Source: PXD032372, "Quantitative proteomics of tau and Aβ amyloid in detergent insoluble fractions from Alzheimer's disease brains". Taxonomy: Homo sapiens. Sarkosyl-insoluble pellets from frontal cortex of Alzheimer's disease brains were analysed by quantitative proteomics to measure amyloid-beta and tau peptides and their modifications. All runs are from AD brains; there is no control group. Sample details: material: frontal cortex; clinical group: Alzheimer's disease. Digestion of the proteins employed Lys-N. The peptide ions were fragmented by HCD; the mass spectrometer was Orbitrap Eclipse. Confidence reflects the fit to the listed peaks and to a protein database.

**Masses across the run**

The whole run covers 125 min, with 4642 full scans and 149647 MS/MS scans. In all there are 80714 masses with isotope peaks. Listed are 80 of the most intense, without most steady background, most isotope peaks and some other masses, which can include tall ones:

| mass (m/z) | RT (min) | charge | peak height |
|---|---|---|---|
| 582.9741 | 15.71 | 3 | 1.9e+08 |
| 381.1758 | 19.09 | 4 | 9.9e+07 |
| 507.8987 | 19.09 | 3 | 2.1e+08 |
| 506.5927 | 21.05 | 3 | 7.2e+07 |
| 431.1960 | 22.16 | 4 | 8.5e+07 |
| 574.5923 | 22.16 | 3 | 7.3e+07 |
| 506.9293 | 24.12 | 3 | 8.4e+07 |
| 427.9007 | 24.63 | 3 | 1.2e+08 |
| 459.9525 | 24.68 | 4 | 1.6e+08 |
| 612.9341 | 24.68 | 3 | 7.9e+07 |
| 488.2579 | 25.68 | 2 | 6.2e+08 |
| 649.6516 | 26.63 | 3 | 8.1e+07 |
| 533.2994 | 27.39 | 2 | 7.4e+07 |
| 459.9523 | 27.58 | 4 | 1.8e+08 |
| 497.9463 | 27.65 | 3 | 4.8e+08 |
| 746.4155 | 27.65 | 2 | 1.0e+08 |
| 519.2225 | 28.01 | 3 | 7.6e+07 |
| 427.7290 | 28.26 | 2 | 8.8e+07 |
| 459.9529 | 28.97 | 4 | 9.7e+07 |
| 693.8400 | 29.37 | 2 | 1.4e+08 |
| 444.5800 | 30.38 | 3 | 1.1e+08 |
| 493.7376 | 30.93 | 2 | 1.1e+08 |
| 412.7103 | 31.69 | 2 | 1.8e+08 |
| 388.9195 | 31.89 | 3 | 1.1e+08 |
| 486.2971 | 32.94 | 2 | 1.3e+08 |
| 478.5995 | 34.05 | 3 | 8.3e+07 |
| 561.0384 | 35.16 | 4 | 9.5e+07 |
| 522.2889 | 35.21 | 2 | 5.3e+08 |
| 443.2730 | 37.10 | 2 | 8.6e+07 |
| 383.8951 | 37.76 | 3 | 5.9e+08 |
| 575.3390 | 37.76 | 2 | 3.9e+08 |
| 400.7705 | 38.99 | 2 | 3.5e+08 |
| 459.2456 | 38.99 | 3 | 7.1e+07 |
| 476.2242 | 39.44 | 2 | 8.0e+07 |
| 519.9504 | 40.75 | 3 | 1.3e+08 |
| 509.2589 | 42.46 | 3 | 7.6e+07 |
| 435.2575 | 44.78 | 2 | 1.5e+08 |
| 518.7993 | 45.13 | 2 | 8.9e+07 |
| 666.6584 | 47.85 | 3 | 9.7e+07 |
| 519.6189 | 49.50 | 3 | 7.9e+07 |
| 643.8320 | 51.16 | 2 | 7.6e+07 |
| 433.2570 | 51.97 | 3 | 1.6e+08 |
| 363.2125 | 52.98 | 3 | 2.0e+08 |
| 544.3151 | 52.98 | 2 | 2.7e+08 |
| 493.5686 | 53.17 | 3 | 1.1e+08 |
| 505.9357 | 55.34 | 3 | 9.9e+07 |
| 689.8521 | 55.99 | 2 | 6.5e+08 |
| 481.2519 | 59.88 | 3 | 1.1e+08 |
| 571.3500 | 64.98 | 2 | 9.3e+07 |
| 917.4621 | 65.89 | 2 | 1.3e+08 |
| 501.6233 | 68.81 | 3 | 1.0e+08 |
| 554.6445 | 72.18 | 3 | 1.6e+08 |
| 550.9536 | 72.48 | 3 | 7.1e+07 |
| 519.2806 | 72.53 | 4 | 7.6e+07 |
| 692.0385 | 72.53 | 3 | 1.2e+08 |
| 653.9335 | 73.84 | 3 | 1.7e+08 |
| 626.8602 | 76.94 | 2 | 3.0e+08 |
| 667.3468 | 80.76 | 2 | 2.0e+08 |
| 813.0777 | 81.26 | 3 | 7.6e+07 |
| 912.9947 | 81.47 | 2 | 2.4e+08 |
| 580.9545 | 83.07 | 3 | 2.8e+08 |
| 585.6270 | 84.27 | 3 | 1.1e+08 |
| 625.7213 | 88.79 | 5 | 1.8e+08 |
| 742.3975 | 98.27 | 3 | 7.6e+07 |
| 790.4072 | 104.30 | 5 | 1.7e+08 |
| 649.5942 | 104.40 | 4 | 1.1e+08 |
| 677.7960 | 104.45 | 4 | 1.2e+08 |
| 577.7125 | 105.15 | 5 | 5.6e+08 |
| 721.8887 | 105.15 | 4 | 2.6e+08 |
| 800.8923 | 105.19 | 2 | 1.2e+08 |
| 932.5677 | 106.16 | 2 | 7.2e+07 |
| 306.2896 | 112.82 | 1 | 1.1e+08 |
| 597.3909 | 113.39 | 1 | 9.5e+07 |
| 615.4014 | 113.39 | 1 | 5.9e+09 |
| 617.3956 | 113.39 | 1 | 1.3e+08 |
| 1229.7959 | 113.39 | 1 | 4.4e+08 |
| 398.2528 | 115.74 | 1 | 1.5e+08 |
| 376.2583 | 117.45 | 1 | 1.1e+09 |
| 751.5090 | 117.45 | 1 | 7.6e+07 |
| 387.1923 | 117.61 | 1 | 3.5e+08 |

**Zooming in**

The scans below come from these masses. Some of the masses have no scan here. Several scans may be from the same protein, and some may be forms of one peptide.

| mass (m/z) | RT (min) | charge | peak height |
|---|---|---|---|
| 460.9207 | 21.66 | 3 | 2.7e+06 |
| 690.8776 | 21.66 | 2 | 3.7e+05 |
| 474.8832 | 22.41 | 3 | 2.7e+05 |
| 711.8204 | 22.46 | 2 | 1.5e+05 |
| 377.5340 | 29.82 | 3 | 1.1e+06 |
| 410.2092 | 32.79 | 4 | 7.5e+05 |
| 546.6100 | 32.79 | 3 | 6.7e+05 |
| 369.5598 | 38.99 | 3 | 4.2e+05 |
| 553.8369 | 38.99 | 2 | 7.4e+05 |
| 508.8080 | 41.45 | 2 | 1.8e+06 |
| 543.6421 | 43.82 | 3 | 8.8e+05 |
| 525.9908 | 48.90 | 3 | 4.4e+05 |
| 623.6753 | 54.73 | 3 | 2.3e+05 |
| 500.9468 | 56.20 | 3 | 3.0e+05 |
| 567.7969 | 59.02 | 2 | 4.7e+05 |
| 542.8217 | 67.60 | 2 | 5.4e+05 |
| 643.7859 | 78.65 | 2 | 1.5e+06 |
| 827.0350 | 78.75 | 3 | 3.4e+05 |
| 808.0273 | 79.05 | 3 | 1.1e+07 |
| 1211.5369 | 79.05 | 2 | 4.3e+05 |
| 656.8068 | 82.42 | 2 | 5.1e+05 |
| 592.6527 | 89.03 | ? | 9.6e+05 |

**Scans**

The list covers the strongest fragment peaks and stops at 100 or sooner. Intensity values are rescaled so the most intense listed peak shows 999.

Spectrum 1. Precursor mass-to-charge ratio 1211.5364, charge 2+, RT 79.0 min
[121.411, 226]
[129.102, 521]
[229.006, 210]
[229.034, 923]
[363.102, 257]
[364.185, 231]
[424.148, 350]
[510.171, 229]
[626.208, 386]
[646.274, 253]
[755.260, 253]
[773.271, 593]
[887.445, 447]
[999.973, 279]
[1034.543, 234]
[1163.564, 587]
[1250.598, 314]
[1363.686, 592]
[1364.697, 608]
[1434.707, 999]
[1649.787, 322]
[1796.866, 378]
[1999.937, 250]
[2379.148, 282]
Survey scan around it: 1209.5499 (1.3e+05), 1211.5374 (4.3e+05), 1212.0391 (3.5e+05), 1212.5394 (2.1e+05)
Plausible peptides:
1. KIKSGEEDFESLASQFSDC[Carbamidomethyl]SSA | 0.90
Protein: Peptidyl-prolyl cis-trans isomerase NIMA-interacting 1 (PIN1, Q13526)
Explained peaks: y(4)+ at 424.148 | y(6)+ at 626.208 | y(7)-H2O+ at 755.260 | y(7)+ at 773.271 | b(8)+ at 887.445 | b(18)++ at 999.973 | b(10)+ at 1163.564 | b(11)+ at 1250.598 | b(12)+ at 1363.686 | b(12)+ iso1 at 1364.697 | b(13)+ at 1434.707 | b(15)+ at 1649.787 | b(16)+ at 1796.866

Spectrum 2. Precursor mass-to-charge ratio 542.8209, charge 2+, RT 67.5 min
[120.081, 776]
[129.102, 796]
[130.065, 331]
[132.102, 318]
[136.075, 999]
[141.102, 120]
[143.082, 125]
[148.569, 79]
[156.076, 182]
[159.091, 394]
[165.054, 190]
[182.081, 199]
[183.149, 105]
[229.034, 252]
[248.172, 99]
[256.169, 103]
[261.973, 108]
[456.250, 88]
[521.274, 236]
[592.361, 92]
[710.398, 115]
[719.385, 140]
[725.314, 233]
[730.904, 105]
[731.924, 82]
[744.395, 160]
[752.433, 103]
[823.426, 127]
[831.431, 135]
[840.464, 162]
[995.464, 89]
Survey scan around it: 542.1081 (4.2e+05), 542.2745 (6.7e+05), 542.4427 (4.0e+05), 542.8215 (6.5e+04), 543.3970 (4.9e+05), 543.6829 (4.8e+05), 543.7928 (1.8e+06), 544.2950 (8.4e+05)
Plausible peptides: no confident match

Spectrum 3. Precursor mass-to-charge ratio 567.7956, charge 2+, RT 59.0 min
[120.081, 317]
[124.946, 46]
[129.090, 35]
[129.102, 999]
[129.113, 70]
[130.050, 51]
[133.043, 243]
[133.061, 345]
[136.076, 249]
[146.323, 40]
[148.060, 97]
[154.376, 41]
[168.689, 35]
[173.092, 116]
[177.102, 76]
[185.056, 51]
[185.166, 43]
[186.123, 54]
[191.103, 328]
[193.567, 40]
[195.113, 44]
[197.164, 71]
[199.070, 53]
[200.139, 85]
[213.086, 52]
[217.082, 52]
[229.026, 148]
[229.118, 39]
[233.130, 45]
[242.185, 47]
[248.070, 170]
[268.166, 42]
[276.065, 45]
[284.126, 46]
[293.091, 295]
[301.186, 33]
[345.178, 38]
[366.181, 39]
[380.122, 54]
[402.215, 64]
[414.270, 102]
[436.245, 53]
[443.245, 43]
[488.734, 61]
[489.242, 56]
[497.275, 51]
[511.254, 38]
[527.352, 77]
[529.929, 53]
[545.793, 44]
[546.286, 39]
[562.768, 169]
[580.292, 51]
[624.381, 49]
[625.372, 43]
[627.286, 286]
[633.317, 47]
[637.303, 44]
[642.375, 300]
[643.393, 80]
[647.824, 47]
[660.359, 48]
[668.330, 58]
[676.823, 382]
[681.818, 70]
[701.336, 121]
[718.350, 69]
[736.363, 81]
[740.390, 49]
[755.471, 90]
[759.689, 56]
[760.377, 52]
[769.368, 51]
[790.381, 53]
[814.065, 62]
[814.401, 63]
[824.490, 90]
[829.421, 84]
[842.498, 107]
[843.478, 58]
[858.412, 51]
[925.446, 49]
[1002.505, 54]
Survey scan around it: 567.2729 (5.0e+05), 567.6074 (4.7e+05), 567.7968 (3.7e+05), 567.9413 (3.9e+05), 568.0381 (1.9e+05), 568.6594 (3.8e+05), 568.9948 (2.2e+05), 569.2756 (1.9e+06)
Plausible peptides:
1. KATILDLSC[Carbamidomethyl]N | 0.99
Protein: Leucine-rich repeat-containing protein 59 (LRRC59, Q96AG4)
Explained peaks: imm. C(cam) at 133.043 | y(1)+ at 133.061 | b(2)+ at 200.139 | y(2)-NH3+ at 276.065 | y(2)+ at 293.091 | b(3)+ at 301.186 | y(3)+ at 380.122 | b(4)+ at 414.270 | b(5)+ at 527.352 | b(6)-H2O+ at 624.381 | b(6)+ at 642.375 | b(7)+ at 755.471 | b(8)-H2O+ at 824.490 | b(8)+ at 842.498

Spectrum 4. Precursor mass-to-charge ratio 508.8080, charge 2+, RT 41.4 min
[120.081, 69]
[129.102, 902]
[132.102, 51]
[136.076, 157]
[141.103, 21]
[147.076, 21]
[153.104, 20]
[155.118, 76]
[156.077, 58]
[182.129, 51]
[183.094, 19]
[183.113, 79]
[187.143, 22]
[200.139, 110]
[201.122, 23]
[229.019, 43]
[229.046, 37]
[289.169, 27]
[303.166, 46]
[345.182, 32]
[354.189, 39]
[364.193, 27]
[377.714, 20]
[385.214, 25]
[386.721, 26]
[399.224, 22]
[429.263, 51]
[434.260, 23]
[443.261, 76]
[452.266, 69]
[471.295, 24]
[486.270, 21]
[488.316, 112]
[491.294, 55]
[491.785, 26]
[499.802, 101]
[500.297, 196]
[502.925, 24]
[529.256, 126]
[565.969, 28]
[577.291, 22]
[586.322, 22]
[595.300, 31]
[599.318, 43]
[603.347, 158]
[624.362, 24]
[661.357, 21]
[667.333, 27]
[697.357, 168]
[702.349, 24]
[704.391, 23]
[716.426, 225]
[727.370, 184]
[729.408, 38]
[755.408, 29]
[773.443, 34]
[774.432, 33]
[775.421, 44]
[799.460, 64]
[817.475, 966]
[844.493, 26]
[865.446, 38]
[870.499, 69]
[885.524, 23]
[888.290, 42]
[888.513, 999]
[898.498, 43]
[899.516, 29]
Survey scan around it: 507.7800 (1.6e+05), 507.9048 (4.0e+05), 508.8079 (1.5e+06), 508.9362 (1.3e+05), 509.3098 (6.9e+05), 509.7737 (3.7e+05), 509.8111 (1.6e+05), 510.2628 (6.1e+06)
Plausible peptides:
1. KATLDRSLL | 0.99
Protein: Thiosulfate sulfurtransferase (TST, Q16762)
Explained peaks: y(1)+ at 132.102 | b(2)-H2O+ at 182.129 | b(2)-NH3+ at 183.113 | b(2)+ at 200.139 | internal SL at 201.122 | b(7)-H2O++ at 377.714 | b(7)++ at 386.721 | b(8)-H2O++ at 434.260 | b(8)++ at 443.261 | y(4)-NH3+ at 471.295 | internal TLDR at 486.270 | y(4)+ at 488.316 | precursor-H2O++ at 499.802 | precursor-NH3++ at 500.297 | y(5)-NH3+ at 586.322 | y(5)+ at 603.347 | y(6)+ at 716.426 | b(7)-NH3+ at 755.408 | y(7)-H2O+ at 799.460 | y(7)+ at 817.475 | y(8)-H2O+ at 870.499 | b(8)+ at 885.524 | y(8)+ at 888.513

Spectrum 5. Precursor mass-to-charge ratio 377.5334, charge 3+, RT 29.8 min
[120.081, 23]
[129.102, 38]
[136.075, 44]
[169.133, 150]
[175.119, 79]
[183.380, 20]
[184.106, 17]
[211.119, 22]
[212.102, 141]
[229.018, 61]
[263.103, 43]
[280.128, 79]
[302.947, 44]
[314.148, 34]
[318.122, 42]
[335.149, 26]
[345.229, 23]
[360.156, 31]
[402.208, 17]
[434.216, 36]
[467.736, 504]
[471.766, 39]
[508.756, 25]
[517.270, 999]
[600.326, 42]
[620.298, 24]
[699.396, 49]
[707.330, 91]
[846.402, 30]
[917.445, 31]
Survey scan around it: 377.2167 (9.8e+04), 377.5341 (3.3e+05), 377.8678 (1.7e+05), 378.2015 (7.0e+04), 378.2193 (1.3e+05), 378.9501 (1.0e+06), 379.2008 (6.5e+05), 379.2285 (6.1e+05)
Plausible peptides:
1. PVARSWVC[Carbamidomethyl]R | 0.99
Protein: Small ribosomal subunit protein uS4 (RPS9, P46781)
Explained peaks: a(2)+ at 169.133 | y(1)+ at 175.119 | y(2)-NH3+ at 318.122 | y(2)+ at 335.149 | y(3)+ at 434.216 | y(7)++ at 467.736 | y(8)-NH3++ at 508.756 | y(8)++ at 517.270 | y(4)+ at 620.298 | y(5)+ at 707.330 | y(6)-NH3+ at 846.402 | y(7)-NH3+ at 917.445

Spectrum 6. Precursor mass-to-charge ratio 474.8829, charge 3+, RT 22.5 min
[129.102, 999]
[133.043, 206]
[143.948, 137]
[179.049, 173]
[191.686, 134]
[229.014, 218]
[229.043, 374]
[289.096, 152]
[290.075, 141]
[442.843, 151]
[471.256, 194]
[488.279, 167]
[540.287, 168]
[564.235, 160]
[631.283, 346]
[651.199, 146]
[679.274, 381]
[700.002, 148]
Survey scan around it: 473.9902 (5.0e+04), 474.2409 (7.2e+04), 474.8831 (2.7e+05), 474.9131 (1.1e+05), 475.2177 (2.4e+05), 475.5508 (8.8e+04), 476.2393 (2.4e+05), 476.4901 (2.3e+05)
Plausible peptides:
1. KVAGDC[Carbamidomethyl]LDEKQC[Carbamidomethyl] | 0.90
Protein: Leucine-rich repeat-containing protein 59 (LRRC59, Q96AG4)
Explained peaks: imm. C(cam) at 133.043 | y(1)+ at 179.049 | y(2)-H2O+ at 289.096 | y(2)-NH3+ at 290.075 | b(5)+ at 471.256 | y(4)+ at 564.235 | b(6)+ at 631.283 | y(5)+ at 679.274

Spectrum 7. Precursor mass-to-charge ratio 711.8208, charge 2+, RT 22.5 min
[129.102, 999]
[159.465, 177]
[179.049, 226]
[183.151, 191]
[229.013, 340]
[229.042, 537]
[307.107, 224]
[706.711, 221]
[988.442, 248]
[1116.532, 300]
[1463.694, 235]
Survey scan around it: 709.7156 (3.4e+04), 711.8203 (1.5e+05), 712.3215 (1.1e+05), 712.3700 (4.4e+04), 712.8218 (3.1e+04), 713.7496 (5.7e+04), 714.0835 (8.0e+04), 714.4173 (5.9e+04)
Plausible peptides:
1. KVAGDC[Carbamidomethyl]LDEKQC[Carbamidomethyl] | 0.90
Protein: Leucine-rich repeat-containing protein 59 (LRRC59, Q96AG4)
Explained peaks: y(1)+ at 179.049 | y(2)+ at 307.107 | b(9)+ at 988.442 | b(10)+ at 1116.532

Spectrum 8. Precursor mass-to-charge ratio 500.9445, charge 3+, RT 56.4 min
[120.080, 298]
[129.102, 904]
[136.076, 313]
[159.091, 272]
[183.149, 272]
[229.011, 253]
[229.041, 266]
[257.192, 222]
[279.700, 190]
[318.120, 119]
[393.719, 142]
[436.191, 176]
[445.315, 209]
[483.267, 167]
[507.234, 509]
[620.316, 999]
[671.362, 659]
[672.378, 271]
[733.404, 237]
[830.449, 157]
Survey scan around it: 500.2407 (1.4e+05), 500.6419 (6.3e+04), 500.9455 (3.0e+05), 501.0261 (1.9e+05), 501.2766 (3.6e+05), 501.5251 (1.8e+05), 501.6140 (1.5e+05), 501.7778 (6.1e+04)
Plausible peptides:
1. KVDLSQPLIATC[Carbamidomethyl]R | 0.90
Protein: Thiosulfate sulfurtransferase (TST, Q16762)
Explained peaks: y(2)-NH3+ at 318.120 | y(3)+ at 436.191 | y(4)+ at 507.234 | y(5)+ at 620.316 | b(6)+ at 671.362 | y(6)+ at 733.404 | y(7)+ at 830.449

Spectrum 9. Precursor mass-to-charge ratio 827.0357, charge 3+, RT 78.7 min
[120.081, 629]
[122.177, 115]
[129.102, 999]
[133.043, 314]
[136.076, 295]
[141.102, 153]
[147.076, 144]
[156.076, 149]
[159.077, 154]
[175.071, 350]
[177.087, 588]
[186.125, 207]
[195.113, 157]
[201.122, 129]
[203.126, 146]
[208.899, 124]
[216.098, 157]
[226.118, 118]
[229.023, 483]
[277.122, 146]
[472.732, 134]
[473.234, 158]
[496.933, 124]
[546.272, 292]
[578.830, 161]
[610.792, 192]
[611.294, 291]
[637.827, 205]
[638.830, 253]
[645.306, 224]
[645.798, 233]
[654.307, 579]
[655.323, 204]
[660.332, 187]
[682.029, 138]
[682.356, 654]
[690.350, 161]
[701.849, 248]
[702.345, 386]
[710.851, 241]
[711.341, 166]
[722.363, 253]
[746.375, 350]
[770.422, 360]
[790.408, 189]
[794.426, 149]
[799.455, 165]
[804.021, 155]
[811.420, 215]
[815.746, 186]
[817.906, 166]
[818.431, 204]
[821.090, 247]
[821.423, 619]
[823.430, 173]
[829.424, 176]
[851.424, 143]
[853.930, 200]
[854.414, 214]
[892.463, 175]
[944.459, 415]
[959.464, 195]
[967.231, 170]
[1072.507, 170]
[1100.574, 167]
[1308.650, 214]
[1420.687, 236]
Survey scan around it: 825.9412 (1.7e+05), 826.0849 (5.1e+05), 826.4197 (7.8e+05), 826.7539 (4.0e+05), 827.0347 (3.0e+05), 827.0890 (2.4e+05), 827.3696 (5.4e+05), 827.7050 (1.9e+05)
Plausible peptides:
1. [Carbamidomethyl]-KIKSGEEDFESLASQFSDC[Carbamidomethyl]SSA | 0.10
2. KIK[Carbamidomethyl]SGEEDFESLASQFSDC[Carbamidomethyl]SSA | 0.05
3. KIKSGEED[Carbamidomethyl]FESLASQFSDC[Carbamidomethyl]SSA | 0.05
4. KIKSGEE[Carbamidomethyl]DFESLASQFSDC[Carbamidomethyl]SSA | 0.05
Localization is not certain.
Protein: Peptidyl-prolyl cis-trans isomerase NIMA-interacting 1 (PIN1, Q13526), if the peptide is right
Explained peaks (first sequence): imm. F at 120.081 | imm. C(cam) at 133.043 | b(2)-H2O++ at 141.102 | y(2)-H2O+ at 159.077 | y(2)+ at 177.087 | b(1)+ at 186.125 | b(8)++ at 472.732 | b(8)++ iso1 at 473.234 | b(9)++ at 546.272 | b(10)++ at 610.792 | b(11)-H2O++ at 645.306 | b(11)-NH3++ at 645.798 | b(11)++ at 654.307 | b(12)-H2O++ at 701.849 | b(12)-NH3++ at 702.345 | b(12)++ at 710.851 | b(13)++ at 746.375 | b(7)-H2O+ at 811.420 | b(15)++ at 853.930 | b(8)+ at 944.459 | b(12)+ at 1420.687

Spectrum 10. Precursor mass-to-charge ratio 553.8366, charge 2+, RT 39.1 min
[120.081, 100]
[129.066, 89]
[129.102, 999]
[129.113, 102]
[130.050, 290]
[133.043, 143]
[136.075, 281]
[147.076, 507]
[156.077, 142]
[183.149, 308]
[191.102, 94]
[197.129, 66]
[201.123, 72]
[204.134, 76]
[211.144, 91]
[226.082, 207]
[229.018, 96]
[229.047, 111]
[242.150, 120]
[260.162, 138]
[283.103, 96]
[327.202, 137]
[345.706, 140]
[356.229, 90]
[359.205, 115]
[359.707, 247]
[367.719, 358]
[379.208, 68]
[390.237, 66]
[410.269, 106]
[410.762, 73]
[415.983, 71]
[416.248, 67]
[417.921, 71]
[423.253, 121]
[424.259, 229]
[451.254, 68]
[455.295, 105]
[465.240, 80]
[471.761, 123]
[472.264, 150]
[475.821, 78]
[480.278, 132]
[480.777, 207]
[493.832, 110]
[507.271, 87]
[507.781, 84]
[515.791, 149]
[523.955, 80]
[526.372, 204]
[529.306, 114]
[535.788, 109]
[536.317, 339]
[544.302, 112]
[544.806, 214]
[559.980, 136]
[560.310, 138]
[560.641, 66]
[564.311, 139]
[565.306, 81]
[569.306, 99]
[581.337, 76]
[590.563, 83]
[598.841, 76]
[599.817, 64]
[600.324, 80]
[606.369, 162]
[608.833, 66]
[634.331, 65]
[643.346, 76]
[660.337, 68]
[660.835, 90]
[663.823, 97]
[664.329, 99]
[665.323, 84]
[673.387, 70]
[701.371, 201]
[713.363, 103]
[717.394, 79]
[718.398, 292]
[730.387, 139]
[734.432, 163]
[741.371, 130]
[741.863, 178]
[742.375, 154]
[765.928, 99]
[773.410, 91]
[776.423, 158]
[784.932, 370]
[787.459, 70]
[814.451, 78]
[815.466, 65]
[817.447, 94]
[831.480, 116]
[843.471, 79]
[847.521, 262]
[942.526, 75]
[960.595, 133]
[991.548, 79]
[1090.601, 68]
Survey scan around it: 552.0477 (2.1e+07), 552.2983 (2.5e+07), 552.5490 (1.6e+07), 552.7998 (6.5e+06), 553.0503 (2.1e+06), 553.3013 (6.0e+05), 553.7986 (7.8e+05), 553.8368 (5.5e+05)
Plausible peptides:
1. KVQHIQLLQ | 0.99
Protein: Fibrinogen alpha chain (FGA, P02671)
Explained peaks: y(1)-H2O+ at 129.066 | y(1)-NH3+ at 130.050 | y(1)+ at 147.076 | b(2)-NH3+ at 211.144 | y(2)-H2O+ at 242.150 | y(2)+ at 260.162 | b(3)+ at 356.229 | b(6)-NH3++ at 359.205 | b(6)++ at 367.719 | b(7)++ at 424.259 | b(5)+ at 606.369 | b(6)-NH3+ at 717.394 | b(6)+ at 734.432 | b(7)+ at 847.521 | b(8)+ at 960.595

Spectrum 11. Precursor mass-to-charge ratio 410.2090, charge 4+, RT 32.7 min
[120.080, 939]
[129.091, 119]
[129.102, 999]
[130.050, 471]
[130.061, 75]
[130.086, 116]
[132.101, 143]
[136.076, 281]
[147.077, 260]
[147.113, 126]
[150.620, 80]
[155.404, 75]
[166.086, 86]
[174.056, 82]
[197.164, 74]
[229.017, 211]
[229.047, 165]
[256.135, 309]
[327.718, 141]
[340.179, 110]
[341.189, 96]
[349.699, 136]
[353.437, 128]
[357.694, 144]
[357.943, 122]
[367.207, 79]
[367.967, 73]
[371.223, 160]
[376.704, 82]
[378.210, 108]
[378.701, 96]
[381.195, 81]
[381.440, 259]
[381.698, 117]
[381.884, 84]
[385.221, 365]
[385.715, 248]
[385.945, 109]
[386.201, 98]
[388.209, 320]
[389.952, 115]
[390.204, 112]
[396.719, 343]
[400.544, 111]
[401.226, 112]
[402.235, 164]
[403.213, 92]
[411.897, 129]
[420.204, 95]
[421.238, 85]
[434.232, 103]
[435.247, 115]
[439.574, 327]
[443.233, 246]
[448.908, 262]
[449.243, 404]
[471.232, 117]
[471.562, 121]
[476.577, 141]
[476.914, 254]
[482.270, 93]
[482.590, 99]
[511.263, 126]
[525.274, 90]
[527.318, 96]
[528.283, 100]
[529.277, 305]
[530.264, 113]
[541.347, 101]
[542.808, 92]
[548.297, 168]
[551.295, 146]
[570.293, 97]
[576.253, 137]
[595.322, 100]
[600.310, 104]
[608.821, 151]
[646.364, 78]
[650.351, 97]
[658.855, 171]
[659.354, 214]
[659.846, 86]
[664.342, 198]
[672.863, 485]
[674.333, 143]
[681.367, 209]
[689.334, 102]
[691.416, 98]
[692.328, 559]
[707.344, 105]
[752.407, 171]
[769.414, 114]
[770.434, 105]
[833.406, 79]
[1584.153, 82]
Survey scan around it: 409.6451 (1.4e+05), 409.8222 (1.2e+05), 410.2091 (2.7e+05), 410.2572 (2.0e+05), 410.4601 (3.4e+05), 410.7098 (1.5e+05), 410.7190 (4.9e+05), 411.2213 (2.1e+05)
Plausible peptides:
1. KARGDLGAFSRGQM[Oxidation]Q | 0.90
Protein: Peptidyl-prolyl cis-trans isomerase NIMA-interacting 1 (PIN1, Q13526)
Explained peaks: imm. F at 120.080 | y(1)-NH3+ at 130.050 | y(1)+ at 147.077 | b(5)-NH3++ at 256.135 | b(7)-NH3++ at 341.189 | b(7)++ at 349.699 | b(8)-NH3++ at 376.704 | b(8)++ at 385.221 | b(13)+++ at 448.908 | b(13)+++ iso1 at 449.243 | b(5)-NH3+ at 511.263 | b(5)+ at 528.283 | b(12)-NH3++ at 600.310 | b(12)++ at 608.821 | b(13)-NH3++ at 664.342 | b(13)++ at 672.863 | b(7)-NH3+ at 681.367 | b(8)-NH3+ at 752.407

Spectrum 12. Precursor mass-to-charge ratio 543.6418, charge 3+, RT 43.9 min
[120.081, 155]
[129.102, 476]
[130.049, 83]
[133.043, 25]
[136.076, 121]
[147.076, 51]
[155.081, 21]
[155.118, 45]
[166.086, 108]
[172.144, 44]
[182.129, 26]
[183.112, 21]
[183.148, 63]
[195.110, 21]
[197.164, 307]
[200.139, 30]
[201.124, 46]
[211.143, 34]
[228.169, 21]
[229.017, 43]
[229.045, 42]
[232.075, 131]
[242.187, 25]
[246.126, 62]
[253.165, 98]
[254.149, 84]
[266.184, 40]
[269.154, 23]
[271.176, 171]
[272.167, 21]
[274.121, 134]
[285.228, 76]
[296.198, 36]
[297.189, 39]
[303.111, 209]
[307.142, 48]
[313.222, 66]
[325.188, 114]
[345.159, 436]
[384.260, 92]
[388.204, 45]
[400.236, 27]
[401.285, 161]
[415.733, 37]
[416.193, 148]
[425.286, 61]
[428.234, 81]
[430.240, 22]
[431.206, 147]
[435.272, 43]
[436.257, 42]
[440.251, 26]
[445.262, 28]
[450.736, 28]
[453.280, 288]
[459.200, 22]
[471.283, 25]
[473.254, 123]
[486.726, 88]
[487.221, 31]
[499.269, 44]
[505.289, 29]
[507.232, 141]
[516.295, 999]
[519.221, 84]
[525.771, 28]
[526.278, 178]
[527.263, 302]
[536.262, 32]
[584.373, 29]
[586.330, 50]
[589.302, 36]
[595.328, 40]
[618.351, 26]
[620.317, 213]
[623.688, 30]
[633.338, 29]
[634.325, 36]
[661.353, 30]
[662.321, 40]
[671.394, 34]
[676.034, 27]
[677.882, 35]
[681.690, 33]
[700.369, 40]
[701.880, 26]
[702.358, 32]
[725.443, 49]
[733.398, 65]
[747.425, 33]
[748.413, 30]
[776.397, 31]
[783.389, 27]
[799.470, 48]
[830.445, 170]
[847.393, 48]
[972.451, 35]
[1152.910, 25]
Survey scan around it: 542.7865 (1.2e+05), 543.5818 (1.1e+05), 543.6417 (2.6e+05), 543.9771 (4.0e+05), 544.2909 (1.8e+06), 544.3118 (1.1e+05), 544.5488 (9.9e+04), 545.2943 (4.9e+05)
Against scan 8, this peptide measures about 128.09 Da heavier. Shared peaks include scan 8's y(4)+, y(5)+, y(6)+ and y(7)+. Moved by the same mass: that scan's b(6)+ to 799.470 (b(7)+ here).
Plausible peptides:
1. KKVDLSQPLIATC[Carbamidomethyl]R | 0.90
Protein: Thiosulfate sulfurtransferase (TST, Q16762)
Explained peaks: b(2)++ at 129.102 | imm. C(cam) at 133.043 | b(7)++ at 400.236 | y(7)++ at 415.733 | b(8)-NH3++ at 440.251 | b(4)-H2O+ at 453.280 | y(4)+ at 507.232 | b(5)+ at 584.373 | y(5)+ at 620.317 | y(6)+ at 733.398 | b(7)+ at 799.470 | y(7)+ at 830.445

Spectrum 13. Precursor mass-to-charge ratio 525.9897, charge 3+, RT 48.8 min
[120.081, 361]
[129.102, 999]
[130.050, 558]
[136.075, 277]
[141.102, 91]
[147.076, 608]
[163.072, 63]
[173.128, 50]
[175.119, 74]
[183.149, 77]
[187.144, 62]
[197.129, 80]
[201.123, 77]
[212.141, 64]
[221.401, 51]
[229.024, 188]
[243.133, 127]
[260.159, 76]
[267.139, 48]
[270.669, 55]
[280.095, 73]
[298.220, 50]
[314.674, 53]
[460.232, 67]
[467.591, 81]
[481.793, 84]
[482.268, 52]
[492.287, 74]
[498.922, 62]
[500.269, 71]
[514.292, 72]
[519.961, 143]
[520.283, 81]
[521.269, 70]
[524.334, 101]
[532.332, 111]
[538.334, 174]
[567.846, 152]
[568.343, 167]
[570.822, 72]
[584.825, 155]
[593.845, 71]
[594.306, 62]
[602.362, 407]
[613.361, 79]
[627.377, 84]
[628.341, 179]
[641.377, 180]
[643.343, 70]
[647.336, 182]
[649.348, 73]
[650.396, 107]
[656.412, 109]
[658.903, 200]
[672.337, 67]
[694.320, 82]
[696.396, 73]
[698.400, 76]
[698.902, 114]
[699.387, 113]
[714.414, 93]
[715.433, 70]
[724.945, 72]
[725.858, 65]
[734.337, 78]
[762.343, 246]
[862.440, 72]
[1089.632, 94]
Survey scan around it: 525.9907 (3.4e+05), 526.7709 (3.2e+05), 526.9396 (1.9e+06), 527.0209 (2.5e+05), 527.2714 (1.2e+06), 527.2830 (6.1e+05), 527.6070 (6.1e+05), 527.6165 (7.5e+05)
Relative to scan 10, the neutral mass is about 469.29 Da heavier. Shared peaks include that scan's y(1)+ and y(2)+. Moved by the same mass, divided by the ion's charge: scan 10's b(6)++ to 602.362 (b(10)++ here), b(7)++ to 658.903 (b(11)++ here).
Plausible peptides:
1. KVIEKVQHIQLLQ | 0.90
Protein: Fibrinogen alpha chain (FGA, P02671)
Explained peaks: y(1)-NH3+ at 130.050 | y(1)+ at 147.076 | y(2)-NH3+ at 243.133 | y(2)+ at 260.159 | b(8)++ at 481.793 | internal HIQL at 492.287 | b(9)++ at 538.334 | b(10)-NH3++ at 593.845 | b(10)++ at 602.362 | b(11)-NH3++ at 650.396 | b(11)++ at 658.903 | y(12)-H2O++ at 715.433 | y(9)-NH3+ at 1089.632

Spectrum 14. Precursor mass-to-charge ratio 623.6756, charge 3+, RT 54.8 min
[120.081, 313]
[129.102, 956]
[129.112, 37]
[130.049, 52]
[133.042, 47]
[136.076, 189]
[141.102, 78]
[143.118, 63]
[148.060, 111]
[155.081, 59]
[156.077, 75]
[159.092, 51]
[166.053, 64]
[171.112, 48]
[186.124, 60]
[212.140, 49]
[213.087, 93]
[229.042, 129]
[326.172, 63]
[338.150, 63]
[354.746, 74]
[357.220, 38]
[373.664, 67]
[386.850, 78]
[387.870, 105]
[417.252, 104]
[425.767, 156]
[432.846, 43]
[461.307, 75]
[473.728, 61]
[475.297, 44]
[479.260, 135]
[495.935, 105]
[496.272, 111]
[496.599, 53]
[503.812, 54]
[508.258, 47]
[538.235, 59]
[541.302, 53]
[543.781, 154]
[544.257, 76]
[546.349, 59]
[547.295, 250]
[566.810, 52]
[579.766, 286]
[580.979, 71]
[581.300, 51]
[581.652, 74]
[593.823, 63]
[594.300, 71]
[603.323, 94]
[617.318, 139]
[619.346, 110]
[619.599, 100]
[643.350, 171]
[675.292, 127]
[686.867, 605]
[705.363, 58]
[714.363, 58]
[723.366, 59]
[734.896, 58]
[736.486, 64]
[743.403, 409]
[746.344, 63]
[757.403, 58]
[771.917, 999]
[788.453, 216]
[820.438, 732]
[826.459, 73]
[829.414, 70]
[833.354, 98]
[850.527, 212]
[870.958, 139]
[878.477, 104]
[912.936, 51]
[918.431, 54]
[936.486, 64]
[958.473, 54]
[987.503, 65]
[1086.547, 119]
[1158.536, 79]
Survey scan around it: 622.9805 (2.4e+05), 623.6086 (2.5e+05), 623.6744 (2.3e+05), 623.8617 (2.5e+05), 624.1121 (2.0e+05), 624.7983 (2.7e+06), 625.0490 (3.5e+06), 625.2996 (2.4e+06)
Plausible peptides:
1. KTPGPGAQSALRALARSGM | 0.90
Protein: Small ribosomal subunit protein uS11 (RPS14, P62263)
Explained peaks: imm. R at 129.112 | b(2)-H2O+ at 212.140 | y(9)-NH3++ at 479.260 | b(11)-NH3++ at 496.272 | y(17)+++ at 547.295 | y(11)++ at 566.810 | y(6)-NH3+ at 617.318 | y(7)+ at 705.363 | y(15)-NH3++ at 734.896 | y(15)++ at 743.403 | y(16)++ at 771.917 | b(16)++ at 788.453 | y(17)++ at 820.438 | y(18)++ at 870.958

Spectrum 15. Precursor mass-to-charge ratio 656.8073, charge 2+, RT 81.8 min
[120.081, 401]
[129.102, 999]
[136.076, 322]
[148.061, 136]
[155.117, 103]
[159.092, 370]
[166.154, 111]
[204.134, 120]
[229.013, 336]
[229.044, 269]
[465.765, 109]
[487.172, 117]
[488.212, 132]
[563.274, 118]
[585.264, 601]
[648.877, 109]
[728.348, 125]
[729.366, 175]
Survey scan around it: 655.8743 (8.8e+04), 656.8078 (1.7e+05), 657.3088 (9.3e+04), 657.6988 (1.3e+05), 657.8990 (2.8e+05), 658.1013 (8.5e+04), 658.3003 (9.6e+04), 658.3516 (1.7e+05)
Plausible peptides:
1. [Acetyl]-ADEEKLPPGWE | 0.90
Protein: Peptidyl-prolyl cis-trans isomerase NIMA-interacting 1 (PIN1, Q13526) (or a close relative)
Explained peaks: y(1)+ at 148.061 | imm. W at 159.092 | b(4)+ at 487.172 | y(4)+ at 488.212 | y(5)+ at 585.264 | b(6)+ at 728.348

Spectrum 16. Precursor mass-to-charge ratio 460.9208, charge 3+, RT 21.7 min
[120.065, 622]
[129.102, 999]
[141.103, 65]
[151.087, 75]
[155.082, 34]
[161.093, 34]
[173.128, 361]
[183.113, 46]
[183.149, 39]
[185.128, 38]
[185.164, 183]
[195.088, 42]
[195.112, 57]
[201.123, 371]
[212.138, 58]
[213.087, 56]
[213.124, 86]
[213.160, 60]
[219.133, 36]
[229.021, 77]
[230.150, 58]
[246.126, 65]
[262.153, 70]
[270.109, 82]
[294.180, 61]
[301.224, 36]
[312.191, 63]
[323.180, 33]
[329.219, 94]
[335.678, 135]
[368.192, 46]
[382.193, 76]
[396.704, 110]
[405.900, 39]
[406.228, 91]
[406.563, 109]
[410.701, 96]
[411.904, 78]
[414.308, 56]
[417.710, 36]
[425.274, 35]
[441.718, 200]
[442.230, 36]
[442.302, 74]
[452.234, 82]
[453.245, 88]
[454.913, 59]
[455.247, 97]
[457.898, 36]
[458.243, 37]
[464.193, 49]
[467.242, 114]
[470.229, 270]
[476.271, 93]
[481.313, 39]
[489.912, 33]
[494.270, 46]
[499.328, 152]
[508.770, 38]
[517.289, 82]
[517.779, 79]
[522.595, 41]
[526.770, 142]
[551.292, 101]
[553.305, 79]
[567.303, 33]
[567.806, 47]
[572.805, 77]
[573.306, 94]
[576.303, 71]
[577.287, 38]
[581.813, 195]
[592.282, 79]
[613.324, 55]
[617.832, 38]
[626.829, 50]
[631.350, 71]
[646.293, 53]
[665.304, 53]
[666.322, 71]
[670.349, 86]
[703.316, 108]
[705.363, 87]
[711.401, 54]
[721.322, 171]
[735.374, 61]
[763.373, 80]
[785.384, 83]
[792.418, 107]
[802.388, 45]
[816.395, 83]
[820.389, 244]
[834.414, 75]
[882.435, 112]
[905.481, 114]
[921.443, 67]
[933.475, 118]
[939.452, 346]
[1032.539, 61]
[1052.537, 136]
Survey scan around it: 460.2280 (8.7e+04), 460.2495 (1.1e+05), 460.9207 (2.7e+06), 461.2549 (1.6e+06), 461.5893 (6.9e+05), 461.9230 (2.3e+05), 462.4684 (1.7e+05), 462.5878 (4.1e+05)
Plausible peptides:
1. KTVIGPDGHKEVT | 0.99
Protein: Fibrinogen alpha chain (FGA, P02671)
Explained peaks: y(1)+ at 120.065 | internal GP at 155.082 | internal VI-CO at 185.164 | internal GH at 195.088 | y(2)-H2O+ at 201.123 | b(2)-H2O+ at 212.138 | internal PD at 213.087 | b(2)-NH3+ at 213.124 | internal VI at 213.160 | y(2)+ at 219.133 | b(2)+ at 230.150 | internal GPD at 270.109 | a(3)+ at 301.224 | b(3)-NH3+ at 312.191 | internal GHK at 323.180 | b(3)+ at 329.219 | y(6)++ at 335.678 | a(4)+ at 414.308 | b(4)-NH3+ at 425.274 | y(8)++ at 441.718 | b(4)+ at 442.302 | b(9)++ at 453.245 | precursor-H2O+++ at 454.913 | precursor-NH3+++ at 455.247 | y(9)++ at 470.229 | y(4)+ at 476.271 | b(5)-H2O+ at 481.313 | internal HKEV at 494.270 | b(5)+ at 499.328 | b(10)++ at 517.289 | y(10)++ at 526.770 | y(11)-H2O++ at 567.303 | b(11)-H2O++ at 572.805 | b(11)-NH3++ at 573.306 | y(11)++ at 576.303 | b(11)++ at 581.813 | y(5)+ at 613.324 | y(12)++ at 626.829 | b(12)++ at 631.350 | y(6)+ at 670.349 | b(7)+ at 711.401 | y(7)+ at 785.384 | y(8)+ at 882.435 | b(9)+ at 905.481 | y(9)-H2O+ at 921.443 | y(9)+ at 939.452 | y(10)+ at 1052.537

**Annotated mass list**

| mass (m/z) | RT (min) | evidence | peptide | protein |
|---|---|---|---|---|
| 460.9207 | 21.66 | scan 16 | KTVIGPDGHKEVT | FGA |
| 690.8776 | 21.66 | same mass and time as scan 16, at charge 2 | KTVIGPDGHKEVT | FGA |
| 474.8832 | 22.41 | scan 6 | KVAGDC[Carbamidomethyl]LDEKQC[Carbamidomethyl] | LRRC59 |
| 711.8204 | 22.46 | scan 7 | KVAGDC[Carbamidomethyl]LDEKQC[Carbamidomethyl] | LRRC59 |
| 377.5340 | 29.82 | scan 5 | PVARSWVC[Carbamidomethyl]R | RPS9 |
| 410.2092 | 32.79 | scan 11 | KARGDLGAFSRGQM[Oxidation]Q | PIN1 |
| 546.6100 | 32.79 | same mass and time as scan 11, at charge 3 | KARGDLGAFSRGQM[Oxidation]Q | PIN1 |
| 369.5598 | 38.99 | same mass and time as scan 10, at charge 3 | KVQHIQLLQ | FGA |
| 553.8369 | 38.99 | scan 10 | KVQHIQLLQ | FGA |
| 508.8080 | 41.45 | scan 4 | KATLDRSLL | TST |
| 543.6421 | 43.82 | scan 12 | KKVDLSQPLIATC[Carbamidomethyl]R | TST |
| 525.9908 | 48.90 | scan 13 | KVIEKVQHIQLLQ | FGA |
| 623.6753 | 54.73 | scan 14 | KTPGPGAQSALRALARSGM | RPS14 |
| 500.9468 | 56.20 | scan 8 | KVDLSQPLIATC[Carbamidomethyl]R | TST |
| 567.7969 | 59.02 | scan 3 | KATILDLSC[Carbamidomethyl]N | LRRC59 |
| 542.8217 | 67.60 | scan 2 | unassigned | - |
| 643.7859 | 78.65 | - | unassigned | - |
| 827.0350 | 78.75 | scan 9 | [Carbamidomethyl]-KIKSGEEDFESLASQFSDC[Carbamidomethyl]SSA (only a guess) | PIN1, if the peptide is right |
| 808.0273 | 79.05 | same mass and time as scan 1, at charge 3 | KIKSGEEDFESLASQFSDC[Carbamidomethyl]SSA | PIN1 |
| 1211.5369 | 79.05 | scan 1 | KIKSGEEDFESLASQFSDC[Carbamidomethyl]SSA | PIN1 |
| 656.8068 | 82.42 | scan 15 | [Acetyl]-ADEEKLPPGWE | PIN1 (or a close relative) |
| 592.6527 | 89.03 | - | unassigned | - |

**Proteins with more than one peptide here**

- Scans 1, 11 and 15: 3 peptides of Peptidyl-prolyl cis-trans isomerase NIMA-interacting 1 (PIN1, Q13526). These scans cover residues 2-12 and 95-131 of its 163 residues. 1 of the peptides could also come from a close relative. Scan 9 may belong here too.
- Scans 3, 6 and 7: 2 peptides of Leucine-rich repeat-containing protein 59 (LRRC59, Q96AG4). These scans cover residues 40-49 and 126-137 of its 307 residues.
- Scans 4, 8 and 12: 3 peptides of Thiosulfate sulfurtransferase (TST, Q16762). These scans cover residues 154-162 and 236-249 of its 297 residues.
- Scans 10, 13 and 16: 3 peptides of Fibrinogen alpha chain (FGA, P02671). These scans cover residues 144-156 and 467-479 of its 866 residues.